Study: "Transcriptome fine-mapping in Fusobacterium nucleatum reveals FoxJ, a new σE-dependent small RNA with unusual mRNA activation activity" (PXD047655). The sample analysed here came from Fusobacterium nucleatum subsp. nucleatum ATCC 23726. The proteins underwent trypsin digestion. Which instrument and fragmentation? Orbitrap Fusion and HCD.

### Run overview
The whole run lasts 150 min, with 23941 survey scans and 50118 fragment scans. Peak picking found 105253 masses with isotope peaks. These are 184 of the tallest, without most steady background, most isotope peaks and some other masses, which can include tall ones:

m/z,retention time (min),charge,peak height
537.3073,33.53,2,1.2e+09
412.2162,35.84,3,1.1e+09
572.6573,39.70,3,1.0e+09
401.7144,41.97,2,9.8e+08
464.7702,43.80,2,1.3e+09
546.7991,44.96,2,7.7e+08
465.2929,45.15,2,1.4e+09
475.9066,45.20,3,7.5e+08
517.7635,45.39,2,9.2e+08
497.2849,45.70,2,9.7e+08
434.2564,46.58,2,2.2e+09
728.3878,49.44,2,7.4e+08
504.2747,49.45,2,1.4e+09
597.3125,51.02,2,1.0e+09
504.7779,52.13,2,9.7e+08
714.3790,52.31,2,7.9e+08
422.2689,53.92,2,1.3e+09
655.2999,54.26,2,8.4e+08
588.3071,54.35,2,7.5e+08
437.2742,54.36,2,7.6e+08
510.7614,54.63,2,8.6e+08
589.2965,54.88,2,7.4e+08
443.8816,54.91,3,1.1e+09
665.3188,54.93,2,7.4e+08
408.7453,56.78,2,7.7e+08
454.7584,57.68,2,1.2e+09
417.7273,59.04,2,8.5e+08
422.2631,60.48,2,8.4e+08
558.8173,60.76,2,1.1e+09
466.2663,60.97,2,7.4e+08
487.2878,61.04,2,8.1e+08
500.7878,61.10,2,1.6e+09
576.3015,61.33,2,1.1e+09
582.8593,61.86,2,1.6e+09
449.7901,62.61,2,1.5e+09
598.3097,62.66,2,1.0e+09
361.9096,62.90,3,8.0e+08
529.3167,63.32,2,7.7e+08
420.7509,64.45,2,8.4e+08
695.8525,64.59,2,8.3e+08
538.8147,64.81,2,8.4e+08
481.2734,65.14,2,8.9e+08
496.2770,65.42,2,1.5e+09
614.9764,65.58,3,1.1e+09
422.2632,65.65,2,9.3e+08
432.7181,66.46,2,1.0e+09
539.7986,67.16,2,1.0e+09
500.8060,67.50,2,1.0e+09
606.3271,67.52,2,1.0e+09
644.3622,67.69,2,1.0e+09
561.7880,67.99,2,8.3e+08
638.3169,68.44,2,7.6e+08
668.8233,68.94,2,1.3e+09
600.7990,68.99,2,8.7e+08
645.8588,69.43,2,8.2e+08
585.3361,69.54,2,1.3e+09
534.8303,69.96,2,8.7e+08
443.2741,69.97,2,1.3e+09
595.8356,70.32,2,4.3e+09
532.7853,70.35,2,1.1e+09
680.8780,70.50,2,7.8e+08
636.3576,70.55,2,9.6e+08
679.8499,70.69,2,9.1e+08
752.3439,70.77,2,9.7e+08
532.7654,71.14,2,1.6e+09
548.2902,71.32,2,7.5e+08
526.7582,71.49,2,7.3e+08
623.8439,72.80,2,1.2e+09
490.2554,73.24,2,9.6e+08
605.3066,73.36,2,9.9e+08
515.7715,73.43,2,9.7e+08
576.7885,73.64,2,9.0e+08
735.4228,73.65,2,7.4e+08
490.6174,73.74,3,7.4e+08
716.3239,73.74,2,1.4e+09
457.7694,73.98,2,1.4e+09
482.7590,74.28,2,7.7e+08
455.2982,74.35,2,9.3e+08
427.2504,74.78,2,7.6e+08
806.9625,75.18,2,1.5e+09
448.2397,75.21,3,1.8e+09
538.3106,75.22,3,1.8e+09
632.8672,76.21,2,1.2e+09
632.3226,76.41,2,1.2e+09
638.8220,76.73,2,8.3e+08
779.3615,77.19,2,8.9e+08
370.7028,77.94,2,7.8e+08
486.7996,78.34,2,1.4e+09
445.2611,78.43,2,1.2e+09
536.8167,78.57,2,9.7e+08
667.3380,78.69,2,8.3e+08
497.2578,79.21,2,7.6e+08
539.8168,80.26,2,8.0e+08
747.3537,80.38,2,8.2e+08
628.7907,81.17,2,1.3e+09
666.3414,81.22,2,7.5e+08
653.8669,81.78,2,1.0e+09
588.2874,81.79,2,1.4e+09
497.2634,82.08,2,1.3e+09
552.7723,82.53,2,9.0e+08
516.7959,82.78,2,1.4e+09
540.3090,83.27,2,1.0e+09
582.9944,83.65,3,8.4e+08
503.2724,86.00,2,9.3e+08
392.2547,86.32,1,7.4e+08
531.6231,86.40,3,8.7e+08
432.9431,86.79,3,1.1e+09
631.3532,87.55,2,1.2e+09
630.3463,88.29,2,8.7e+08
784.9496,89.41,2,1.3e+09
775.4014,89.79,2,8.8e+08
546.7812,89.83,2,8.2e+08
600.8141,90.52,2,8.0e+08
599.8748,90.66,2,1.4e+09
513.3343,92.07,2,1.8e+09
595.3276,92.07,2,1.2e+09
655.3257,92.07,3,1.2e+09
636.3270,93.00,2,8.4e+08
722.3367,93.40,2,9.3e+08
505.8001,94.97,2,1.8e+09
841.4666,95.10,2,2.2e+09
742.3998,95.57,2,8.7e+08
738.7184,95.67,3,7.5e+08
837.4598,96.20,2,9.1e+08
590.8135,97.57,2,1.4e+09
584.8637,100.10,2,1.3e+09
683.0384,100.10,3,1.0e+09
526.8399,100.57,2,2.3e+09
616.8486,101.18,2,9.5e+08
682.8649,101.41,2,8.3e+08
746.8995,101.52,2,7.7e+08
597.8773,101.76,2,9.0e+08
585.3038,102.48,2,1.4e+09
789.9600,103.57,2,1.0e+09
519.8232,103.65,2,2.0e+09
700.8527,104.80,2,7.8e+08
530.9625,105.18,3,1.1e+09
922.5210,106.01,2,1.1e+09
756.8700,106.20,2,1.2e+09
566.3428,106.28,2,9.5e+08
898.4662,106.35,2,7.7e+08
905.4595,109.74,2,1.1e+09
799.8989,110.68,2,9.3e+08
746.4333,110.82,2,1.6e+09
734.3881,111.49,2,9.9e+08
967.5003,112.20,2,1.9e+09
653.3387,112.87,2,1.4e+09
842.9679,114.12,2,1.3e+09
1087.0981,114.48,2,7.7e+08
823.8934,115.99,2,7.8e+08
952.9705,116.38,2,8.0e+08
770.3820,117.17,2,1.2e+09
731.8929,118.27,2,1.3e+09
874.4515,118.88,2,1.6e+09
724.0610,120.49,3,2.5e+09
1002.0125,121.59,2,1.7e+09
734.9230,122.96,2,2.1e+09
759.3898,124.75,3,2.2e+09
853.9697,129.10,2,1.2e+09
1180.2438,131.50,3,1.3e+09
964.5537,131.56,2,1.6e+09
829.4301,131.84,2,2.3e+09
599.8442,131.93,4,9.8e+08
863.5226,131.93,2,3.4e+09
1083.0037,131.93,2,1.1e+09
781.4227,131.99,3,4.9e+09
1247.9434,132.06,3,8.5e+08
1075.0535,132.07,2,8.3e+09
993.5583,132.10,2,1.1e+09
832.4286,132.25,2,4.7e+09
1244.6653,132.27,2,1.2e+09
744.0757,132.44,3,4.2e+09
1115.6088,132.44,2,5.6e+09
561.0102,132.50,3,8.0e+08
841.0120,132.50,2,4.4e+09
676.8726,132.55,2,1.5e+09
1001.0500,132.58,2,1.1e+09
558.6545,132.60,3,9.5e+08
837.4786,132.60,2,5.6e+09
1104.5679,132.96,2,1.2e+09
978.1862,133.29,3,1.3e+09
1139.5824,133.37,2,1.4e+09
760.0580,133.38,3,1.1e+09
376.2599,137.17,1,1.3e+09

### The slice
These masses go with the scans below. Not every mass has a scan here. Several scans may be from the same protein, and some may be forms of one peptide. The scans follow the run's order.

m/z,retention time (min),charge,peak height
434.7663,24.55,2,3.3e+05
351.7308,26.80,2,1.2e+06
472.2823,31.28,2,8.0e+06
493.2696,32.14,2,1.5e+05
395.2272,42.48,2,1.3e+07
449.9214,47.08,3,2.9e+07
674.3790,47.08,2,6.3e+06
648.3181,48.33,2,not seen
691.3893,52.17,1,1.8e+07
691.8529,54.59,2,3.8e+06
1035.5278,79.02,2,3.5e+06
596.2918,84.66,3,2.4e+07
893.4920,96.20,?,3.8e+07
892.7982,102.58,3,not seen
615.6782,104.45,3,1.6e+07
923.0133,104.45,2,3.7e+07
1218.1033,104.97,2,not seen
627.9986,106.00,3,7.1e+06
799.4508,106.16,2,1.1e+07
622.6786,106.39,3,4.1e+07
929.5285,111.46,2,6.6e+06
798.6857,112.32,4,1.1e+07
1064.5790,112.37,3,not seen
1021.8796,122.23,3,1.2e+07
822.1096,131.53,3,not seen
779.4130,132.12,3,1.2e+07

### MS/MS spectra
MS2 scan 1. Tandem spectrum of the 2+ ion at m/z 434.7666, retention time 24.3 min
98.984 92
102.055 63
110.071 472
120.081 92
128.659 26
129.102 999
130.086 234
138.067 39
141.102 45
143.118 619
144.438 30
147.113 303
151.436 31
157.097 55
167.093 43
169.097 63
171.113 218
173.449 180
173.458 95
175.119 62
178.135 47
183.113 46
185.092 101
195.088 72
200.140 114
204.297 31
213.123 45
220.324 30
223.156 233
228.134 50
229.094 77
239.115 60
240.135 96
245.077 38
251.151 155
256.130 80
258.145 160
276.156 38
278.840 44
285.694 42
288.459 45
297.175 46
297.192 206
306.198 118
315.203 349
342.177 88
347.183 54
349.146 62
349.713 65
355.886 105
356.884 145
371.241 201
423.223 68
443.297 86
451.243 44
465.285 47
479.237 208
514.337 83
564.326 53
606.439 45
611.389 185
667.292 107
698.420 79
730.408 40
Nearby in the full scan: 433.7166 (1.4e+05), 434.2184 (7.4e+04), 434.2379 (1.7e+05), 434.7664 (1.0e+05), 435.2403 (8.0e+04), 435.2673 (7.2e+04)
Putative IDs:
#1 GISPAKPAK (confidence 0.99)
From: Valine--tRNA ligase (valS, Q8RHK3)
Annotation:
129.102,y1-H2O
130.086,y1-NH3
143.118,a2
147.113,y1
171.113,b2
200.140,y2-H2O
240.135,b3-H2O
256.130,int(SPA)
258.145,b3
297.192,y3-H2O
306.198,y6++
315.203,y3
349.713,y7++
443.297,y4
465.285,int(PAKPA)
514.337,y5
611.389,y6
698.420,y7

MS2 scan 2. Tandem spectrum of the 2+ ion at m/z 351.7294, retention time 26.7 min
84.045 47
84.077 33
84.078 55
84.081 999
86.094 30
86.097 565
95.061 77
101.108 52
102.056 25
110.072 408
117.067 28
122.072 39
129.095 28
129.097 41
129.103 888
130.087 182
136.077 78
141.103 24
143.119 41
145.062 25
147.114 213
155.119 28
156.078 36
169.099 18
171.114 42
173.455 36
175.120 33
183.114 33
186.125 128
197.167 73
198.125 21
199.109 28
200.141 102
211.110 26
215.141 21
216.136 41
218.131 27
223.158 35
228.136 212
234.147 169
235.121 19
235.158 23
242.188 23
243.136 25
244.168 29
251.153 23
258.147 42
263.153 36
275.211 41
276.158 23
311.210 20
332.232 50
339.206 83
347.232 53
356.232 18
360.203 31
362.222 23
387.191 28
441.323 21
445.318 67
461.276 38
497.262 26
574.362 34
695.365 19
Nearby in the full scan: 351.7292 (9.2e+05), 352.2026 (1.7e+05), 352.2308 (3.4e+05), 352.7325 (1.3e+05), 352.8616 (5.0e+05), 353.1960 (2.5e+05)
Putative IDs:
#1 SGILGKK (confidence 0.60)
From: Large ribosomal subunit protein uL3 (rplC, Q8RIF5), if the peptide is right
Annotation:
84.081,K-NH3 immonium
86.097,L/I immonium
101.108,K immonium
117.067,a2
129.103,y1-H2O
130.087,y1-NH3
145.062,b2
147.114,y1
258.147,b3
275.211,y2
332.232,y3
445.318,y4

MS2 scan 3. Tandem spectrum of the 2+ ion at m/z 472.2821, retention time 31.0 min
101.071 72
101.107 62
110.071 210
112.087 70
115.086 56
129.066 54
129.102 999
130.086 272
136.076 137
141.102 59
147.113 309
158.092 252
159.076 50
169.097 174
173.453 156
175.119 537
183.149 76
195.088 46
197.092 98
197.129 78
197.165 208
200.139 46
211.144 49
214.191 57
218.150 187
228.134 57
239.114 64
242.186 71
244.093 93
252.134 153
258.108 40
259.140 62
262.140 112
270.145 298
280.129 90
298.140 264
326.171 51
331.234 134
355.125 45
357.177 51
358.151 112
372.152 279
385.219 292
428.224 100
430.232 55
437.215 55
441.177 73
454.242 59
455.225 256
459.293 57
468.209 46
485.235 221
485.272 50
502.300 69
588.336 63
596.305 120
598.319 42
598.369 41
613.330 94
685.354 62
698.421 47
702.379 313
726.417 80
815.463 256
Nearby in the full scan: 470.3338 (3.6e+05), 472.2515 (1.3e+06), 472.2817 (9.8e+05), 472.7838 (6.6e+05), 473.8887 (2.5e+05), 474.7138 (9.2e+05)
Putative IDs:
#1 KINEQLAK (confidence 0.99)
From: Valine--tRNA ligase (valS, Q8RHK3)
Annotation:
101.071,Q immonium
101.107,a1
129.102,y1-H2O
130.086,y1-NH3
147.113,y1
200.139,y2-H2O
214.191,a2
218.150,y2
242.186,b2
331.234,y3
357.177,int(INE)
372.152,int(NEQ)
459.293,y4
485.235,int(INEQ)
485.272,b4
588.336,y5
596.305,b5-NH3
613.330,b5
685.354,y6-NH3
698.421,a6
702.379,y6
726.417,b6
815.463,y7

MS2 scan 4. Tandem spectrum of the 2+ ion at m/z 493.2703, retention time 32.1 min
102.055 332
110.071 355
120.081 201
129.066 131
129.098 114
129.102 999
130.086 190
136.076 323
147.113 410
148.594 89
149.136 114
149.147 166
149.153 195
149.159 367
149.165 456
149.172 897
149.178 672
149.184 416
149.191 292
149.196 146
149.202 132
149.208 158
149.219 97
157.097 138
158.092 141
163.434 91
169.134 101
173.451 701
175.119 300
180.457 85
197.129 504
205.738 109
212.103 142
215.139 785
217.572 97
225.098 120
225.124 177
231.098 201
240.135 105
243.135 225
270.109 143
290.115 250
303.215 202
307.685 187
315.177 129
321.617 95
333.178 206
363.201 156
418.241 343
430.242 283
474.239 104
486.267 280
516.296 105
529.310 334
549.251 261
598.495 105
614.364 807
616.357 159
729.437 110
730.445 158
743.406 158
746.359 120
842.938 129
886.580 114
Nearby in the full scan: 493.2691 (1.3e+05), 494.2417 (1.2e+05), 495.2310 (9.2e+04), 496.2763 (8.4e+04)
Putative IDs:
#1 ELEPVN[+0.9840]RK (confidence 0.98)
From: Valine--tRNA ligase (valS, Q8RHK3)
Annotation:
102.055,a1
129.102,y1-H2O
130.086,y1-NH3
147.113,y1
215.139,a2
225.124,b2-H2O
243.135,b2
303.215,y2
307.685,y5++
363.201,y6-H2O++
418.241,y3
614.364,y5
743.406,y6

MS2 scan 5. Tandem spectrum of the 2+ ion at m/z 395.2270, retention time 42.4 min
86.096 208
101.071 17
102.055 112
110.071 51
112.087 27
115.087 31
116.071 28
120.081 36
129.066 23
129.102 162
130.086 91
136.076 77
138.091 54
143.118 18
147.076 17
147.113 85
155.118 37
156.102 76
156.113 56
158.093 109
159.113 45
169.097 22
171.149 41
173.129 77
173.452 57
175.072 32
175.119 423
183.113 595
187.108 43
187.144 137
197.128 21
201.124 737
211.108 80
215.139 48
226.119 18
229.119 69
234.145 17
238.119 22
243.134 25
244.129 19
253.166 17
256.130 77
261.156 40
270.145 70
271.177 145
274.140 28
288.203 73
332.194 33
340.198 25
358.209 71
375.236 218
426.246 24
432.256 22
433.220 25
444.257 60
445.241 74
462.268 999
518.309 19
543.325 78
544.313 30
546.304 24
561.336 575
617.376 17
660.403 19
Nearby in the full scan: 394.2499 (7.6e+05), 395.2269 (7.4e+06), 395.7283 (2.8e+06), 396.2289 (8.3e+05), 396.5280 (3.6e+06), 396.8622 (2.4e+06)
Putative IDs:
#1 EVVSSLR (confidence 0.99)
From: Valine--tRNA ligase (valS, Q8RHK3)
Annotation:
86.096,L/I immonium
102.055,a1
112.087,R-NH3 immonium
147.076,int(SS-CO)
158.093,y1-NH3
159.113,int(VS-CO)
169.097,int(VS-H2O)
175.072,int(SS)
175.119,y1
187.108,int(VS)
201.124,a2
211.108,b2-H2O
229.119,b2
256.130,int(VSS-H2O)
271.177,y2-NH3
274.140,int(VSS)
288.203,y2
358.209,y3-NH3
375.236,y3
444.257,y4-H2O
445.241,y4-NH3
462.268,y4
543.325,y5-H2O
544.313,y5-NH3
561.336,y5
660.403,y6

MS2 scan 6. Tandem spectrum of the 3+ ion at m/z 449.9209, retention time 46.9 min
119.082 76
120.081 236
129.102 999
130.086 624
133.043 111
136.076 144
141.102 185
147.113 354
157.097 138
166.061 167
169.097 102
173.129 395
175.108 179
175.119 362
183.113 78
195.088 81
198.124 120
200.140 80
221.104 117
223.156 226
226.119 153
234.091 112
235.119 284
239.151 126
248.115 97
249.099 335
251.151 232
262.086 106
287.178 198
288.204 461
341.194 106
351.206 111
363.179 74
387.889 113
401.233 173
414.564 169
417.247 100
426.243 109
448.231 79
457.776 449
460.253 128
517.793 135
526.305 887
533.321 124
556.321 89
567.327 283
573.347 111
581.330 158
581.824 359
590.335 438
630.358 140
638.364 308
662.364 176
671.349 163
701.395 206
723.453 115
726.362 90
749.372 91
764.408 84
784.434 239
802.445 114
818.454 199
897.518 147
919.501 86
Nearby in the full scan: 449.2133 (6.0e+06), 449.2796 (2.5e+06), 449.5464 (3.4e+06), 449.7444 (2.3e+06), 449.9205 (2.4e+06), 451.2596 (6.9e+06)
Putative IDs:
#1 APQHIIDRELR (confidence 0.99)
From: Valine--tRNA ligase (valS, Q8RHK3)
Annotation:
141.102,a2
169.097,b2
175.119,y1
287.178,y4++
288.204,y2
351.206,y8+++
363.179,int(PQH)
401.233,y6++
417.247,y3
426.243,y10+++
457.776,y7++
517.793,y8-NH3++
526.305,y8++
556.321,y4-NH3
573.347,y4
581.330,y9-H2O++
581.824,y9-NH3++
590.335,y9++
671.349,y5-NH3
784.434,y6-NH3
897.518,y7-NH3

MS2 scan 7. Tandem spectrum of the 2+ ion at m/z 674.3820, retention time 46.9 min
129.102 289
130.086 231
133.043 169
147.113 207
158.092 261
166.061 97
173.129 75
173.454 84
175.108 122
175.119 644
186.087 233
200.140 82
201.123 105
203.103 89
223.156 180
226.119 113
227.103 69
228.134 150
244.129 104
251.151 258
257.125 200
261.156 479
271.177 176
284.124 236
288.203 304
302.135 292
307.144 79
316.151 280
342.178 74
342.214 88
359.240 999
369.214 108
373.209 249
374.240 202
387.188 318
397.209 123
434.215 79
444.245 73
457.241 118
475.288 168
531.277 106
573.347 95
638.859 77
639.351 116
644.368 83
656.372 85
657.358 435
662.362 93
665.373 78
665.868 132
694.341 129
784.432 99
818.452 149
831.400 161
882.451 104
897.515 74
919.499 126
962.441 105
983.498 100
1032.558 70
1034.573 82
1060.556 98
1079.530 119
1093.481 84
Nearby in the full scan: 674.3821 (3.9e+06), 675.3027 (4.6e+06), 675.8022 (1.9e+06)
Same neutral mass as scan 6, at another charge and at about the same time. The peaks in common include scan 6's y1, y2 and y4.
Putative IDs:
#1 APQHIIDRELR (confidence 0.99)
From: Valine--tRNA ligase (valS, Q8RHK3)
Annotation:
158.092,y1-NH3
175.119,y1
271.177,y2-NH3
288.203,y2
434.215,b4
573.347,y4
638.859,y10++
665.373,parent-H2O++
665.868,parent-NH3++
784.432,y6-NH3
897.515,y7-NH3
1032.558,a9
1034.573,y8-NH3
1060.556,b9
Likely also present: NAAMMHYSAPEK (2+, m/z 675.30): y1 147.113, b2 186.087, b3 257.125, y3 373.209, y4 444.245, y5 531.277, y6 694.341, y7 831.400, y8 962.441, y9 1093.481

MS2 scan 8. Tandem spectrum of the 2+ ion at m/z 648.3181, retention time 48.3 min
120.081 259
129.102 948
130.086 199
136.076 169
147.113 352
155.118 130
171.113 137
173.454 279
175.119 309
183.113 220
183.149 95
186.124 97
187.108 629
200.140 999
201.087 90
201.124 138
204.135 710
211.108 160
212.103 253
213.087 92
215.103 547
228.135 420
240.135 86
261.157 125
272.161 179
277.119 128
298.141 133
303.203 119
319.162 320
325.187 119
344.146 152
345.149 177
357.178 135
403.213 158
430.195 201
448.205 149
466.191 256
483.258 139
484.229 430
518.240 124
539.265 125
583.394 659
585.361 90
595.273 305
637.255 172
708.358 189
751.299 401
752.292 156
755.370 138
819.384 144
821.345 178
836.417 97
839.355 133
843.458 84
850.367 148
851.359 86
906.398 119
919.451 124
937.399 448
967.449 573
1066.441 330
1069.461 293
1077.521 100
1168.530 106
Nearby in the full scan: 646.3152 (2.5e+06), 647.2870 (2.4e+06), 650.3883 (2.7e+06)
Putative IDs:
#1 [+57.0215]-IGMTQIFEDGK (confidence 0.90)
From: Large ribosomal subunit protein uL3 (rplC, Q8RIF5)
Annotation:
120.081,F immonium
129.102,y1-H2O
130.086,y1-NH3
147.113,y1
171.113,b1
186.124,y2-H2O
187.108,y2-NH3
200.140,a2
204.135,y2
228.135,b2
298.141,y5++
319.162,y3
430.195,y4-H2O
448.205,y4
595.273,y5
708.358,y6
819.384,y7-NH3
836.417,y7
919.451,y8-H2O

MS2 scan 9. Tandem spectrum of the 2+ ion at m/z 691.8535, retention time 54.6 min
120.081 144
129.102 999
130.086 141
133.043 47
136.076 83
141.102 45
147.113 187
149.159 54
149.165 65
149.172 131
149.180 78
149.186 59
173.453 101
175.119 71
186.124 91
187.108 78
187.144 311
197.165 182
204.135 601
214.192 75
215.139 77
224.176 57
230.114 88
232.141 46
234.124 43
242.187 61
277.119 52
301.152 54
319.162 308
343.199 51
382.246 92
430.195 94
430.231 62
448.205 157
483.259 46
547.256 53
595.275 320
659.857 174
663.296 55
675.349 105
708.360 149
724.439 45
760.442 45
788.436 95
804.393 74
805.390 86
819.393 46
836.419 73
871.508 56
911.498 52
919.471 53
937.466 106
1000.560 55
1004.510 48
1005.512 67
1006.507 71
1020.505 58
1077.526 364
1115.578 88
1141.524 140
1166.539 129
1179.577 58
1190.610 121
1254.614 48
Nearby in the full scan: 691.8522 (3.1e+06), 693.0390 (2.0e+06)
Relative to scan 8, the neutral mass is about 87.07 Da heavier. Shared peaks include that scan's y1, y2, y3, y4, y5, y6 and y7.
Putative IDs:
#1 KIGM[+15.9949]TQIFEDGK (confidence 0.99)
From: Large ribosomal subunit protein uL3 (rplC, Q8RIF5)
Annotation:
120.081,F immonium
129.102,y1-H2O
130.086,y1-NH3
147.113,y1
186.124,y2-H2O
187.108,y2-NH3
204.135,y2
214.192,a2
224.176,b2-H2O
230.114,int(TQ)
242.187,b2
277.119,int(FE)
301.152,y3-H2O
319.162,y3
343.199,int(TQI)
382.246,b4-CH4SO
430.195,y4-H2O
448.205,y4
595.275,y5
659.857,parent-CH4SO++
675.349,b6
708.360,y6
724.439,b7-CH4SO
760.442,a7
788.436,b7
819.393,y7-NH3
836.419,y7
871.508,b8-CH4SO
937.466,y8
1020.505,y9-CH4SO
1077.526,y10-CH4SO
1115.578,b10-CH4SO
1141.524,y10
1179.577,b10
1190.610,y11-CH4SO
1254.614,y11

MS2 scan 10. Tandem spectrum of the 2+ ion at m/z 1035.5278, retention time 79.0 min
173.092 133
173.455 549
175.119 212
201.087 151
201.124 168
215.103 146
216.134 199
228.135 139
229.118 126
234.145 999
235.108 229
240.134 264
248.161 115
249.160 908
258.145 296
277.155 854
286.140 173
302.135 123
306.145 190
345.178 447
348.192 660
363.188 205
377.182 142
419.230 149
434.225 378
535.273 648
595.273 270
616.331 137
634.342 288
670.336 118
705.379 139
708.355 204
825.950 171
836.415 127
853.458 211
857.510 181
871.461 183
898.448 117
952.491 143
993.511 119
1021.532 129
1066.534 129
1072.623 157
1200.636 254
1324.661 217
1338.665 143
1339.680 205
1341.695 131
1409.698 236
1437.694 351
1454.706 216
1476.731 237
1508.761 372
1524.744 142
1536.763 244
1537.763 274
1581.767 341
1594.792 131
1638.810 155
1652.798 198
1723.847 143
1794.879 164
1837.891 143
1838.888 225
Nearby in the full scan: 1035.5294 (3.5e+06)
Putative IDs:
#1 KTEEKDGYVALQLGFDEK (confidence 0.90)
From: Large ribosomal subunit protein uL3 (rplC, Q8RIF5)
Annotation:
258.145,y2-H2O
595.273,y5
616.331,b5
670.336,y12++
708.355,y6
836.415,y7
1339.680,y12
1437.694,y13-NH3
1454.706,y13
1794.879,b16

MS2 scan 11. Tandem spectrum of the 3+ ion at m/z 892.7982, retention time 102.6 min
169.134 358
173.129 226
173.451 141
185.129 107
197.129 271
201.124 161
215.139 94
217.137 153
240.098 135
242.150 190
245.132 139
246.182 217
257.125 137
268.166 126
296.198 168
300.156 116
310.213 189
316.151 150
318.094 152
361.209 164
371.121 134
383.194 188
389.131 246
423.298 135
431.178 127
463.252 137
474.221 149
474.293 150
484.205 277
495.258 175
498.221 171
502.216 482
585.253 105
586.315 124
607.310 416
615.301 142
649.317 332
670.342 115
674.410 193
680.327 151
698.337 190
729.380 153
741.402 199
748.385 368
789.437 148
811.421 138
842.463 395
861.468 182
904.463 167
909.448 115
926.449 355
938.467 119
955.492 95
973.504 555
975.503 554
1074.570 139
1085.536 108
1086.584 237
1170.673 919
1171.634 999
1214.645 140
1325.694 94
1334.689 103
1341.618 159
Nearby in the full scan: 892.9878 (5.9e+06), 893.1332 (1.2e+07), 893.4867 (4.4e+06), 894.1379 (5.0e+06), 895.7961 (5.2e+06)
Putative IDs:
#1 IKVDGDTIMLQQYPVADDSLIDVK (confidence 0.99)
From: Valine--tRNA ligase (valS, Q8RHK3)
Annotation:
246.182,y2
268.166,int(PVA)
316.151,int(DSL)
318.094,int(DDS)
361.209,y3
383.194,int(PVAD)
389.131,int(DGDT)
431.178,int(DDSL)
474.293,y4
498.221,int(PVADD)
585.253,int(PVADDS)
586.315,y11++
674.410,y6
729.380,b7
789.437,y7
842.463,b8
904.463,y8
909.448,y16-NH3++
955.492,b9-H2O
973.504,b9
975.503,y9
1074.570,y10
1086.584,b10
1214.645,b11
1334.689,y12

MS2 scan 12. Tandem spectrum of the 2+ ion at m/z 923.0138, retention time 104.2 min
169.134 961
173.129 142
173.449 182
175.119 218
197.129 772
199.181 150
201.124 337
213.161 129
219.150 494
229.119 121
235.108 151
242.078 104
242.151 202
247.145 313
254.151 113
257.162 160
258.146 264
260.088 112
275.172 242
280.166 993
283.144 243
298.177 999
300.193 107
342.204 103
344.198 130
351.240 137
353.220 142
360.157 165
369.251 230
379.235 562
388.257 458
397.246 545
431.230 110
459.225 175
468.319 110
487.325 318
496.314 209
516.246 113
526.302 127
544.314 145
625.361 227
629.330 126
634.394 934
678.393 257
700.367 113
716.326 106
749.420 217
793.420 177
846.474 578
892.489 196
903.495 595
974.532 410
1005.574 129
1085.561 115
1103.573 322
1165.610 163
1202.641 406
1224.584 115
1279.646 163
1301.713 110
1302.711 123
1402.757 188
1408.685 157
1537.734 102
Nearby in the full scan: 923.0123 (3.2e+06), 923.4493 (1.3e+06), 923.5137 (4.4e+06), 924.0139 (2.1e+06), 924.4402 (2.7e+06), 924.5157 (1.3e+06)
Putative IDs:
#1 FVPVTVVEAGPN[+0.9840]FVLQK (confidence 0.99)
From: Large ribosomal subunit protein uL3 (rplC, Q8RIF5)
Annotation:
219.150,a2
247.145,b2
257.162,y2-H2O
258.146,y2-NH3
275.172,y2
280.166,int(PVT-H2O)
298.177,int(PVT)
300.193,int(VTV)
344.198,b3
360.157,int(PN[+0.9840]F)
388.257,y3
397.246,int(VPVT)
459.225,int(PN[+0.9840]FV)
487.325,y4
496.314,int(PVTVV)
526.302,b5-H2O
544.314,b5
625.361,int(PVTVVE)
634.394,y5
700.367,int(PN[+0.9840]FVLQ)
749.420,y6
846.474,y7
903.495,y8
974.532,y9
1085.561,y10-H2O
1103.573,y10
1202.641,y11
1301.713,y12
1302.711,y12 iso1
1402.757,y13

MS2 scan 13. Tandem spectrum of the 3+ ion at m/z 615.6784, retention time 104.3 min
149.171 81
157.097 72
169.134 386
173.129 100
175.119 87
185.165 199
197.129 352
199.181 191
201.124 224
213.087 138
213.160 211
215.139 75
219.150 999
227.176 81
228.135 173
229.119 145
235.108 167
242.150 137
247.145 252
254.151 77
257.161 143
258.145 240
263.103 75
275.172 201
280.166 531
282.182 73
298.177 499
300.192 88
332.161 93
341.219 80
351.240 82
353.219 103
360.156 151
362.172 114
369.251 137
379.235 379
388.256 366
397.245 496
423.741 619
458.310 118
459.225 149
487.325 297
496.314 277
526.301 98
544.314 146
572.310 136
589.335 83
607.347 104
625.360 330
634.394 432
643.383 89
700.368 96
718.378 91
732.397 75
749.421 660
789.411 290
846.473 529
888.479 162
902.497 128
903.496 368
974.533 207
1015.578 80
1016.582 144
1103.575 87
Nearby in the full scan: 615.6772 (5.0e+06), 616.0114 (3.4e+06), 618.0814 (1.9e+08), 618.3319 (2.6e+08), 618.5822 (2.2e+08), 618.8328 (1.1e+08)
Same neutral mass as scan 12, in a different charge state and at about the same time. The peaks in common include that scan's y3, y4, y5, y6, y7, y8, y9 and y10.
Putative IDs:
#1 FVPVTVVEAGPN[+0.9840]FVLQK (confidence 0.99)
From: Large ribosomal subunit protein uL3 (rplC, Q8RIF5)
Annotation:
169.134,int(VP-CO)
173.129,int(VT-CO)
185.165,int(VL-CO)
197.129,int(VP)
201.124,int(VT)
213.087,int(PN[+0.9840])
213.160,int(VL)
219.150,a2
229.119,int(VE)
235.108,int(N[+0.9840]F-CO)
242.150,int(LQ)
247.145,b2
257.161,y2-H2O
258.145,y2-NH3
263.103,int(N[+0.9840]F)
275.172,y2
280.166,int(PVT-H2O)
282.182,int(VTV-H2O)
298.177,int(PVT)
300.192,int(VTV)
341.219,int(VLQ)
360.156,int(PN[+0.9840]F)
362.172,int(N[+0.9840]FV)
388.256,y3
397.245,int(VPVT)
423.741,y7++
459.225,int(PN[+0.9840]FV)
487.325,y4
496.314,int(PVTVV)
526.301,b5-H2O
544.314,b5
572.310,int(PN[+0.9840]FVL)
625.360,int(PVTVVE)
634.394,y5
643.383,b6
700.368,int(PN[+0.9840]FVLQ)
732.397,y6-NH3
749.421,y6
846.473,y7
903.496,y8
974.533,y9
1103.575,y10

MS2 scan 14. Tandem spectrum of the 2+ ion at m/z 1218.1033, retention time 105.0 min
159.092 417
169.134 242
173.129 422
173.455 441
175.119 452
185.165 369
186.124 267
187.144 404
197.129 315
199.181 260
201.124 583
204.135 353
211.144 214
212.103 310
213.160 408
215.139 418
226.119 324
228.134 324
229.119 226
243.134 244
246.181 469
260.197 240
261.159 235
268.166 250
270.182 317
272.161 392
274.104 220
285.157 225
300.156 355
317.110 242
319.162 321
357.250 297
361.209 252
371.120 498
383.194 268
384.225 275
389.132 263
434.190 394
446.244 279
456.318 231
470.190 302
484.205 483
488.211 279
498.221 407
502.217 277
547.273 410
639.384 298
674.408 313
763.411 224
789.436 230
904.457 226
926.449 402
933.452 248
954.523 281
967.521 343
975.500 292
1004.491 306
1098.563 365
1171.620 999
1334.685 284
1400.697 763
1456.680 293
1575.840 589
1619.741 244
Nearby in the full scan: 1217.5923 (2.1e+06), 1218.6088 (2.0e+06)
Relative to scan 11, this peptide measures about 241.18 Da lighter. Shared peaks include that scan's y2, y3, y6, y7, y8, y9 and y12.
Putative IDs:
#1 VDGDTIMLQQYPVADDSLIDVK (confidence 0.90)
From: Valine--tRNA ligase (valS, Q8RHK3)
Annotation:
246.181,y2
361.209,y3
470.190,b5-H2O
674.408,y6
789.436,y7
904.457,y8
975.500,y9
1171.620,y11
1334.685,y12

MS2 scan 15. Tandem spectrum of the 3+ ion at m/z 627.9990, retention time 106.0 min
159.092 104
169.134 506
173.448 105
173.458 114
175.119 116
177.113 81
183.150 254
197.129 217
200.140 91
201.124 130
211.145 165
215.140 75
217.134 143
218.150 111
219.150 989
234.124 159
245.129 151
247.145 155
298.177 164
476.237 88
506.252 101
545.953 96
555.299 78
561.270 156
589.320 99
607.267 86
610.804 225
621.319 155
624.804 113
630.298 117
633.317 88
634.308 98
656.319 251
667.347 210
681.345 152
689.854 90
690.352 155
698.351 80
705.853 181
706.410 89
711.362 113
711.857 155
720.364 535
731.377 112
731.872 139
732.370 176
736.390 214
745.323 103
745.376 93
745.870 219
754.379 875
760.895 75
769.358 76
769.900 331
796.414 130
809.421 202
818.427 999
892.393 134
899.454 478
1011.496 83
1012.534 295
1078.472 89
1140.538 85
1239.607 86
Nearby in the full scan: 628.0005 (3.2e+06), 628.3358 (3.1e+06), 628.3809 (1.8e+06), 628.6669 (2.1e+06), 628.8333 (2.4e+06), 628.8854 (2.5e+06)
Putative IDs: not identified

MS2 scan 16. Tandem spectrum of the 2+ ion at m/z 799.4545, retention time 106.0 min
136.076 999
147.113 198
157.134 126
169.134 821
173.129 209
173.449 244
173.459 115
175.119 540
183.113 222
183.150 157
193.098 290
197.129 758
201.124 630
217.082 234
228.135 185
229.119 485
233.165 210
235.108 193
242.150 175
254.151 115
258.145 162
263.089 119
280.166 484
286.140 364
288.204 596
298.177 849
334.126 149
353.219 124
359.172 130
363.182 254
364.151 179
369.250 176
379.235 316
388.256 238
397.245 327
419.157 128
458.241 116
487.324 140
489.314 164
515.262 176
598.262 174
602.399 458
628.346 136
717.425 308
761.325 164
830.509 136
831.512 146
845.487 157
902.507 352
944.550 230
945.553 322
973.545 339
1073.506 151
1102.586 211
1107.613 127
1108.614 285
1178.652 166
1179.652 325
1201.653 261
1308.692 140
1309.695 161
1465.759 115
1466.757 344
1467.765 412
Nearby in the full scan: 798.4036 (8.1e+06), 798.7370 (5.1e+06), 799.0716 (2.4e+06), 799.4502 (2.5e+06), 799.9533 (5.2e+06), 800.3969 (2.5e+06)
Putative IDs:
#1 PVTVVEAGPNFVLQK (confidence 0.99)
From: Large ribosomal subunit protein uL3 (rplC, Q8RIF5)
Annotation:
147.113,y1
169.134,a2
197.129,b2
258.145,y2-NH3
280.166,b3-H2O
298.177,b3
359.172,int(PNF)
369.250,a4
379.235,b4-H2O
388.256,y3
397.245,b4
458.241,int(PNFV)
487.324,y4
845.487,y7
902.507,y8
973.545,y9
1102.586,y10
1201.653,y11

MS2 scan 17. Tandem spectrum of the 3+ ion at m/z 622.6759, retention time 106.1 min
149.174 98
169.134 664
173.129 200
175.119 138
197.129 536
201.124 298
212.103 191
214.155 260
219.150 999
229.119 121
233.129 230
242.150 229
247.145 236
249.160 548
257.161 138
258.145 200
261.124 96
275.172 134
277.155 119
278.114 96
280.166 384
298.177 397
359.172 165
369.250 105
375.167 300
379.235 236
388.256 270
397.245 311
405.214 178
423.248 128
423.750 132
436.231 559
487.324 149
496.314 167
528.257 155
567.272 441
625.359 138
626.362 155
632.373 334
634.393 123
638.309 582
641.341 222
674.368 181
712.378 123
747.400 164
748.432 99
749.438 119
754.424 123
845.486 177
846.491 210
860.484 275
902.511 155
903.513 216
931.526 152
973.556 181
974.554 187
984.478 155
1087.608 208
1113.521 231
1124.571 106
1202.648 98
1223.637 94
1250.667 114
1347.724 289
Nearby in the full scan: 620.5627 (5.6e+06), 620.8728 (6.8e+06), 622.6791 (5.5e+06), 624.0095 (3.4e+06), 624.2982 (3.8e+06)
Relative to scan 13, this peptide measures about 20.99 Da heavier. Shared peaks include that scan's b2, y2, y3, y4 and y5. Shifted by that mass: scan 13's y10 to 1124.571.
Putative IDs:
#1 FVPVTVVEAGPNFVLQK + a sodium ion in place of a proton (+21.982 Da) (site open) (confidence 0.90)
From: Large ribosomal subunit protein uL3 (rplC, Q8RIF5)
Annotation:
219.150,a2
247.145,b2
257.161,y2-H2O
258.145,y2-NH3
275.172,y2
280.166,int(PVT-H2O)
298.177,int(PVT)
359.172,int(PNF)
388.256,y3
397.245,int(VPVT)
423.248,y7++
423.750,y7++ iso1
487.324,y4
496.314,int(PVTVV)
634.393,y5
712.378,y13++
748.432,y6
845.486,y7
902.511,y8
973.556,y9
974.554,y9 iso1
1124.571,y10
1223.637,y11

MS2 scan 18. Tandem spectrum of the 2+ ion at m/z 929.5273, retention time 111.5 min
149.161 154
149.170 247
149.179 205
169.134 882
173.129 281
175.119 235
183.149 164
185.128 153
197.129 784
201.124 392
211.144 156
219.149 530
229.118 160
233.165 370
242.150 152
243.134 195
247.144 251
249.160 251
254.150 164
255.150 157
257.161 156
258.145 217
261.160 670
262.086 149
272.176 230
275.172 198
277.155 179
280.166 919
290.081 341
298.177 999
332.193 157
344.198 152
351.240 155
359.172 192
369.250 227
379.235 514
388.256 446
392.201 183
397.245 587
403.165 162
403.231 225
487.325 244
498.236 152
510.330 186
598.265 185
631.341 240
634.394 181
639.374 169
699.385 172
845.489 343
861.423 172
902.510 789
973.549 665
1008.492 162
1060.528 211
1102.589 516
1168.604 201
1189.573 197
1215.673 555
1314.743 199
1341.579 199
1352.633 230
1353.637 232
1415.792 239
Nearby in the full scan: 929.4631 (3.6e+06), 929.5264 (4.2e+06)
Putative IDs: no confident match

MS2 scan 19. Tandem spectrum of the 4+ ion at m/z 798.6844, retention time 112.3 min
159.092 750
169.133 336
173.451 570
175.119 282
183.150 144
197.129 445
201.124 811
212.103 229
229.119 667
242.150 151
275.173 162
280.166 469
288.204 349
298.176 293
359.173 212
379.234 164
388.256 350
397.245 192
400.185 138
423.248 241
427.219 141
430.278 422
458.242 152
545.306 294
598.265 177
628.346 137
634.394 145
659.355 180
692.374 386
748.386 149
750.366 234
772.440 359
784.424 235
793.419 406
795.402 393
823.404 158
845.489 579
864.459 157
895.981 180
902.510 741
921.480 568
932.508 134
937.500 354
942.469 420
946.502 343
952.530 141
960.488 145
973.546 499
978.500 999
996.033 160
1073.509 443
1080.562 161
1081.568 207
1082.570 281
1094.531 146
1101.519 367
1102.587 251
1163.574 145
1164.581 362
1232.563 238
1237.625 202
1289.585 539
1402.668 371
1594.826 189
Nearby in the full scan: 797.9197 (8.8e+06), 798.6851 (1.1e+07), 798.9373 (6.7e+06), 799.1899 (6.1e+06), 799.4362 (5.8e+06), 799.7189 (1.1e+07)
Compared with scan 16, this peptide measures about 1593.81 Da heavier. The peaks in common include scan 16's y3, y7, y8, y9 and y10.
Putative IDs:
#1 KIGMTQIFEDGKFVPVTVVEAGPNFVLQK (confidence 0.99)
From: Large ribosomal subunit protein uL3 (rplC, Q8RIF5)
Annotation:
275.173,y2
280.166,int(PVT-H2O)
298.176,int(PVT)
359.173,int(PNF)
388.256,y3
397.245,int(VPVT)
423.248,y7++
458.242,int(PNFV)
634.394,y5
659.355,b6
748.386,b13++
772.440,b7
845.489,y7
895.981,b16++
902.510,y8
937.500,b17-H2O++
946.502,b17++
973.546,y9
996.033,b18++
1102.587,y10
1163.574,b10
1594.826,b14

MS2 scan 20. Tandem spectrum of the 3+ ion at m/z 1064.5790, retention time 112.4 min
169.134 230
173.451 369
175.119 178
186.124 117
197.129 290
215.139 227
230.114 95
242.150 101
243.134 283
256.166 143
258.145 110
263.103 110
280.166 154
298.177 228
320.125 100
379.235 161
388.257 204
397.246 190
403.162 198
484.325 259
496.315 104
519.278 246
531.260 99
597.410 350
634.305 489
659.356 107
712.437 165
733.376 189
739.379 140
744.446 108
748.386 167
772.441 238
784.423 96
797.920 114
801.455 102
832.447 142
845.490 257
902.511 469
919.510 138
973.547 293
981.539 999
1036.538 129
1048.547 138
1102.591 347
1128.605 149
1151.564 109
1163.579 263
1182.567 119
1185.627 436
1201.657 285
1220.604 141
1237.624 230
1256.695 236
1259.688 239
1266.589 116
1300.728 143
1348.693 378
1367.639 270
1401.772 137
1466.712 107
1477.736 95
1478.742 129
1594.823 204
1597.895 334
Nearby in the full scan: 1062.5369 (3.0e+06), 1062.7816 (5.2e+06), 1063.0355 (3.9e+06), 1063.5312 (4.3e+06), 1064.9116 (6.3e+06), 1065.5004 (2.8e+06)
The same neutral mass as scan 19, at another charge and at about the same time. The peaks in common include that scan's b10, b13++, b14, y3, y7, y8, y9 and y10.
Putative IDs:
#1 KIGMTQIFEDGKFVPVTVVEAGPNFVLQK (confidence 0.99)
From: Large ribosomal subunit protein uL3 (rplC, Q8RIF5)
Annotation:
258.145,y2-NH3
280.166,int(PVT-H2O)
298.177,int(PVT)
388.257,y3
397.246,int(VPVT)
496.315,int(PVTVV)
659.356,b6
739.379,b13-H2O++
744.446,a7
748.386,b13++
772.441,b7
797.920,b14++
845.490,y7
902.511,y8
919.510,b8
973.547,y9
1048.547,b9
1102.591,y10
1128.605,y21-NH3++
1163.579,b10
1201.657,y11
1220.604,b11
1300.728,y12
1348.693,b12
1401.772,y13
1478.742,b13-NH3
1594.823,b14
1597.895,y15

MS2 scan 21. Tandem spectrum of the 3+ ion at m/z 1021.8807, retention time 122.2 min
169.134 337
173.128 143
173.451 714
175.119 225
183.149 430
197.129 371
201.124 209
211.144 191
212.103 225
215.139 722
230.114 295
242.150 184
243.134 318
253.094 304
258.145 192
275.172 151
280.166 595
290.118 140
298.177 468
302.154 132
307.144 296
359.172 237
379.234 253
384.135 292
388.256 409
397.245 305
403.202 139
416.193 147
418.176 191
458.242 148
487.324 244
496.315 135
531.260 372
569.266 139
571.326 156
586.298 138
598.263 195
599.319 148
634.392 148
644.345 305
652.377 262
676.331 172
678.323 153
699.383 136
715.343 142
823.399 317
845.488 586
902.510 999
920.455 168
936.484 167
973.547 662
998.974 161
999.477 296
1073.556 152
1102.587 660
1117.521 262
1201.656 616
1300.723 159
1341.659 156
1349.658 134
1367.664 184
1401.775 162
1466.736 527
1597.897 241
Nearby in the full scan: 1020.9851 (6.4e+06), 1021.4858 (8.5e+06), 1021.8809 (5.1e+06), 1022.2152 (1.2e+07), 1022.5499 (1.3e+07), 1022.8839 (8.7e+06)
Relative to scan 19, the neutral mass is about 128.09 Da lighter. Shared peaks include scan 19's y2, y3, y5, y7, y8, y9 and y10. Shifted by that mass: that scan's b6 to 531.260 (b5 here), b7 to 644.345 (b6 here), b14 to 1466.736 (b13 here).
Putative IDs:
#1 IGMTQIFEDGKFVPVTVVEAGPNFVLQK (confidence 0.99)
From: Large ribosomal subunit protein uL3 (rplC, Q8RIF5)
Annotation:
258.145,y2-NH3
275.172,y2
280.166,int(PVT-H2O)
290.118,int(GMT)
298.177,int(PVT)
302.154,b3
359.172,int(PNF)
388.256,y3
397.245,int(VPVT)
403.202,b4
416.193,int(GPNF)
418.176,int(GMTQ)
458.242,int(PNFV)
487.324,y4
496.315,int(PVTVV)
531.260,b5
571.326,int(PNFVL)
634.392,y5
644.345,b6
699.383,int(PNFVLQ)
845.488,y7
902.510,y8
920.455,b8
973.547,y9
1102.587,y10
1201.656,y11
1300.723,y12
1349.658,b12-H2O
1367.664,b12
1401.775,y13
1466.736,b13
1597.897,y15

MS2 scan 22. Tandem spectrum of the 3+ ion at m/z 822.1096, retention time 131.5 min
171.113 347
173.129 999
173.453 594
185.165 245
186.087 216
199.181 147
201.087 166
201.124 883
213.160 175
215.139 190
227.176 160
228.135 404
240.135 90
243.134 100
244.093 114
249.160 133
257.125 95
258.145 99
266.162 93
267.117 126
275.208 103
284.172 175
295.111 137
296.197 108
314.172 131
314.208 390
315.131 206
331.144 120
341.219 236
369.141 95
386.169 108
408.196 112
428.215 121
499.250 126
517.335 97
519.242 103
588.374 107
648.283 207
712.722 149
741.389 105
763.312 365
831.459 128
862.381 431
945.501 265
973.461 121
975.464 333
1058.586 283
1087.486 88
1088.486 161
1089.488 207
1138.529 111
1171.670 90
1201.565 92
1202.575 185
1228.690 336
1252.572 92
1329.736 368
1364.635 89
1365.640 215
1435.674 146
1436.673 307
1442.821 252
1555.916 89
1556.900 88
Putative IDs:
#1 VAGNSSVYMILTGLLNNEAEIKK (confidence 0.99)
From: Valine--tRNA ligase (valS, Q8RHK3)
Annotation:
171.113,b2
228.135,b3
275.208,y2
314.172,int(AEI)
315.131,int(NEA)
341.219,int(LLN)
408.196,int(YMI)
517.335,y4
588.374,y5
831.459,y7
945.501,y8
1058.586,y9
1171.670,y10
1228.690,y11
1329.736,y12
1442.821,y13
1555.916,y14

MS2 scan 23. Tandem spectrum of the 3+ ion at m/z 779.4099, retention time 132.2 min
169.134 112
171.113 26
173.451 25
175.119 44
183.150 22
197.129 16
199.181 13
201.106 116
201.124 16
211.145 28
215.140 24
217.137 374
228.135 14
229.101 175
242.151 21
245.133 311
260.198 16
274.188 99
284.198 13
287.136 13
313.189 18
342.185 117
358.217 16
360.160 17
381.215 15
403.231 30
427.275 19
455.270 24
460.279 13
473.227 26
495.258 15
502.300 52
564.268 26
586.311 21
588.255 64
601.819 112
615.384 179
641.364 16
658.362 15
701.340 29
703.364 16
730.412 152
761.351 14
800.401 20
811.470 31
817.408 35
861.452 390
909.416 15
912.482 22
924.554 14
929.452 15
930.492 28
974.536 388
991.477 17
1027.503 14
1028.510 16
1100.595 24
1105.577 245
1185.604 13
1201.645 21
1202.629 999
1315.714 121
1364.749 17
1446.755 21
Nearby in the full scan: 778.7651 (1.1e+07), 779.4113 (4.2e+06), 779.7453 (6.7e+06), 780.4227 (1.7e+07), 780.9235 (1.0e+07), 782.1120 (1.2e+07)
Relative to scan 22, this peptide measures about 128.10 Da lighter. Shared peaks include that scan's b2 and b3. Shifted by that mass: scan 22's y5 to 460.279 (y4 here), y7 to 703.364 (y6 here), y8 to 817.408 (y7 here), y9 to 930.492 (y8 here), y11 to 1100.595 (y10 here).
Putative IDs:
#1 VAGNSSVYMILTGLLNNEAEIK (confidence 0.90)
From: Valine--tRNA ligase (valS, Q8RHK3)
Annotation:
171.113,b2
228.135,b3
260.198,y2
460.279,y4
703.364,y6
761.351,b8-NH3
817.408,y7
909.416,b9
912.482,y8-H2O
930.492,y8
1100.595,y10
1201.645,y11

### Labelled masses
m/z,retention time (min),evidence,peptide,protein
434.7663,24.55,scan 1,GISPAKPAK,valS
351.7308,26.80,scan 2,SGILGKK (uncertain),"rplC, if the peptide is right"
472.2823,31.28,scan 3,KINEQLAK,valS
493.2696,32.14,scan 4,ELEPVN[+0.9840]RK,valS
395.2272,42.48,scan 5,EVVSSLR,valS
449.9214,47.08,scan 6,APQHIIDRELR,valS
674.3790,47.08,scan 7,APQHIIDRELR,valS
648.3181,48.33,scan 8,[+57.0215]-IGMTQIFEDGK,rplC
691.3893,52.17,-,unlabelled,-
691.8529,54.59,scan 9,KIGM[+15.9949]TQIFEDGK,rplC
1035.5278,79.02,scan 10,KTEEKDGYVALQLGFDEK,rplC
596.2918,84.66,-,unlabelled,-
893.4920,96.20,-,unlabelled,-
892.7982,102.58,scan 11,IKVDGDTIMLQQYPVADDSLIDVK,valS
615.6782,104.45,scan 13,FVPVTVVEAGPN[+0.9840]FVLQK,rplC
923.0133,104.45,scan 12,FVPVTVVEAGPN[+0.9840]FVLQK,rplC
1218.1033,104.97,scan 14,VDGDTIMLQQYPVADDSLIDVK,valS
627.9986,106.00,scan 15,unlabelled,-
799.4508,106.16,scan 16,PVTVVEAGPNFVLQK,rplC
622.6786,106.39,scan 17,FVPVTVVEAGPNFVLQK + a sodium ion in place of a proton (+21.982 Da) (site open),rplC
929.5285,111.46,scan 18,unlabelled,-
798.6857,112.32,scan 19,KIGMTQIFEDGKFVPVTVVEAGPNFVLQK,rplC
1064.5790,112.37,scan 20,KIGMTQIFEDGKFVPVTVVEAGPNFVLQK,rplC
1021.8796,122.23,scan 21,IGMTQIFEDGKFVPVTVVEAGPNFVLQK,rplC
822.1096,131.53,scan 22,VAGNSSVYMILTGLLNNEAEIKK,valS
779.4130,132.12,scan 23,VAGNSSVYMILTGLLNNEAEIK,valS

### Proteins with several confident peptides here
- Scans 1, 3, 4, 5, 6, 7, 11, 14, 22 and 23: 9 peptides of Valine--tRNA ligase (valS, Q8RHK3). These scans cover residues 706-729, 739-745, 752-760, 806-835, 839-846 and 856-866 of its 887 residues.
- Scans 8, 9, 10, 12, 13, 16, 17, 19, 20 and 21: 7 peptides of Large ribosomal subunit protein uL3 (rplC, Q8RIF5). These scans cover residues 8-54 of its 211 residues. Scan 2 may belong here too.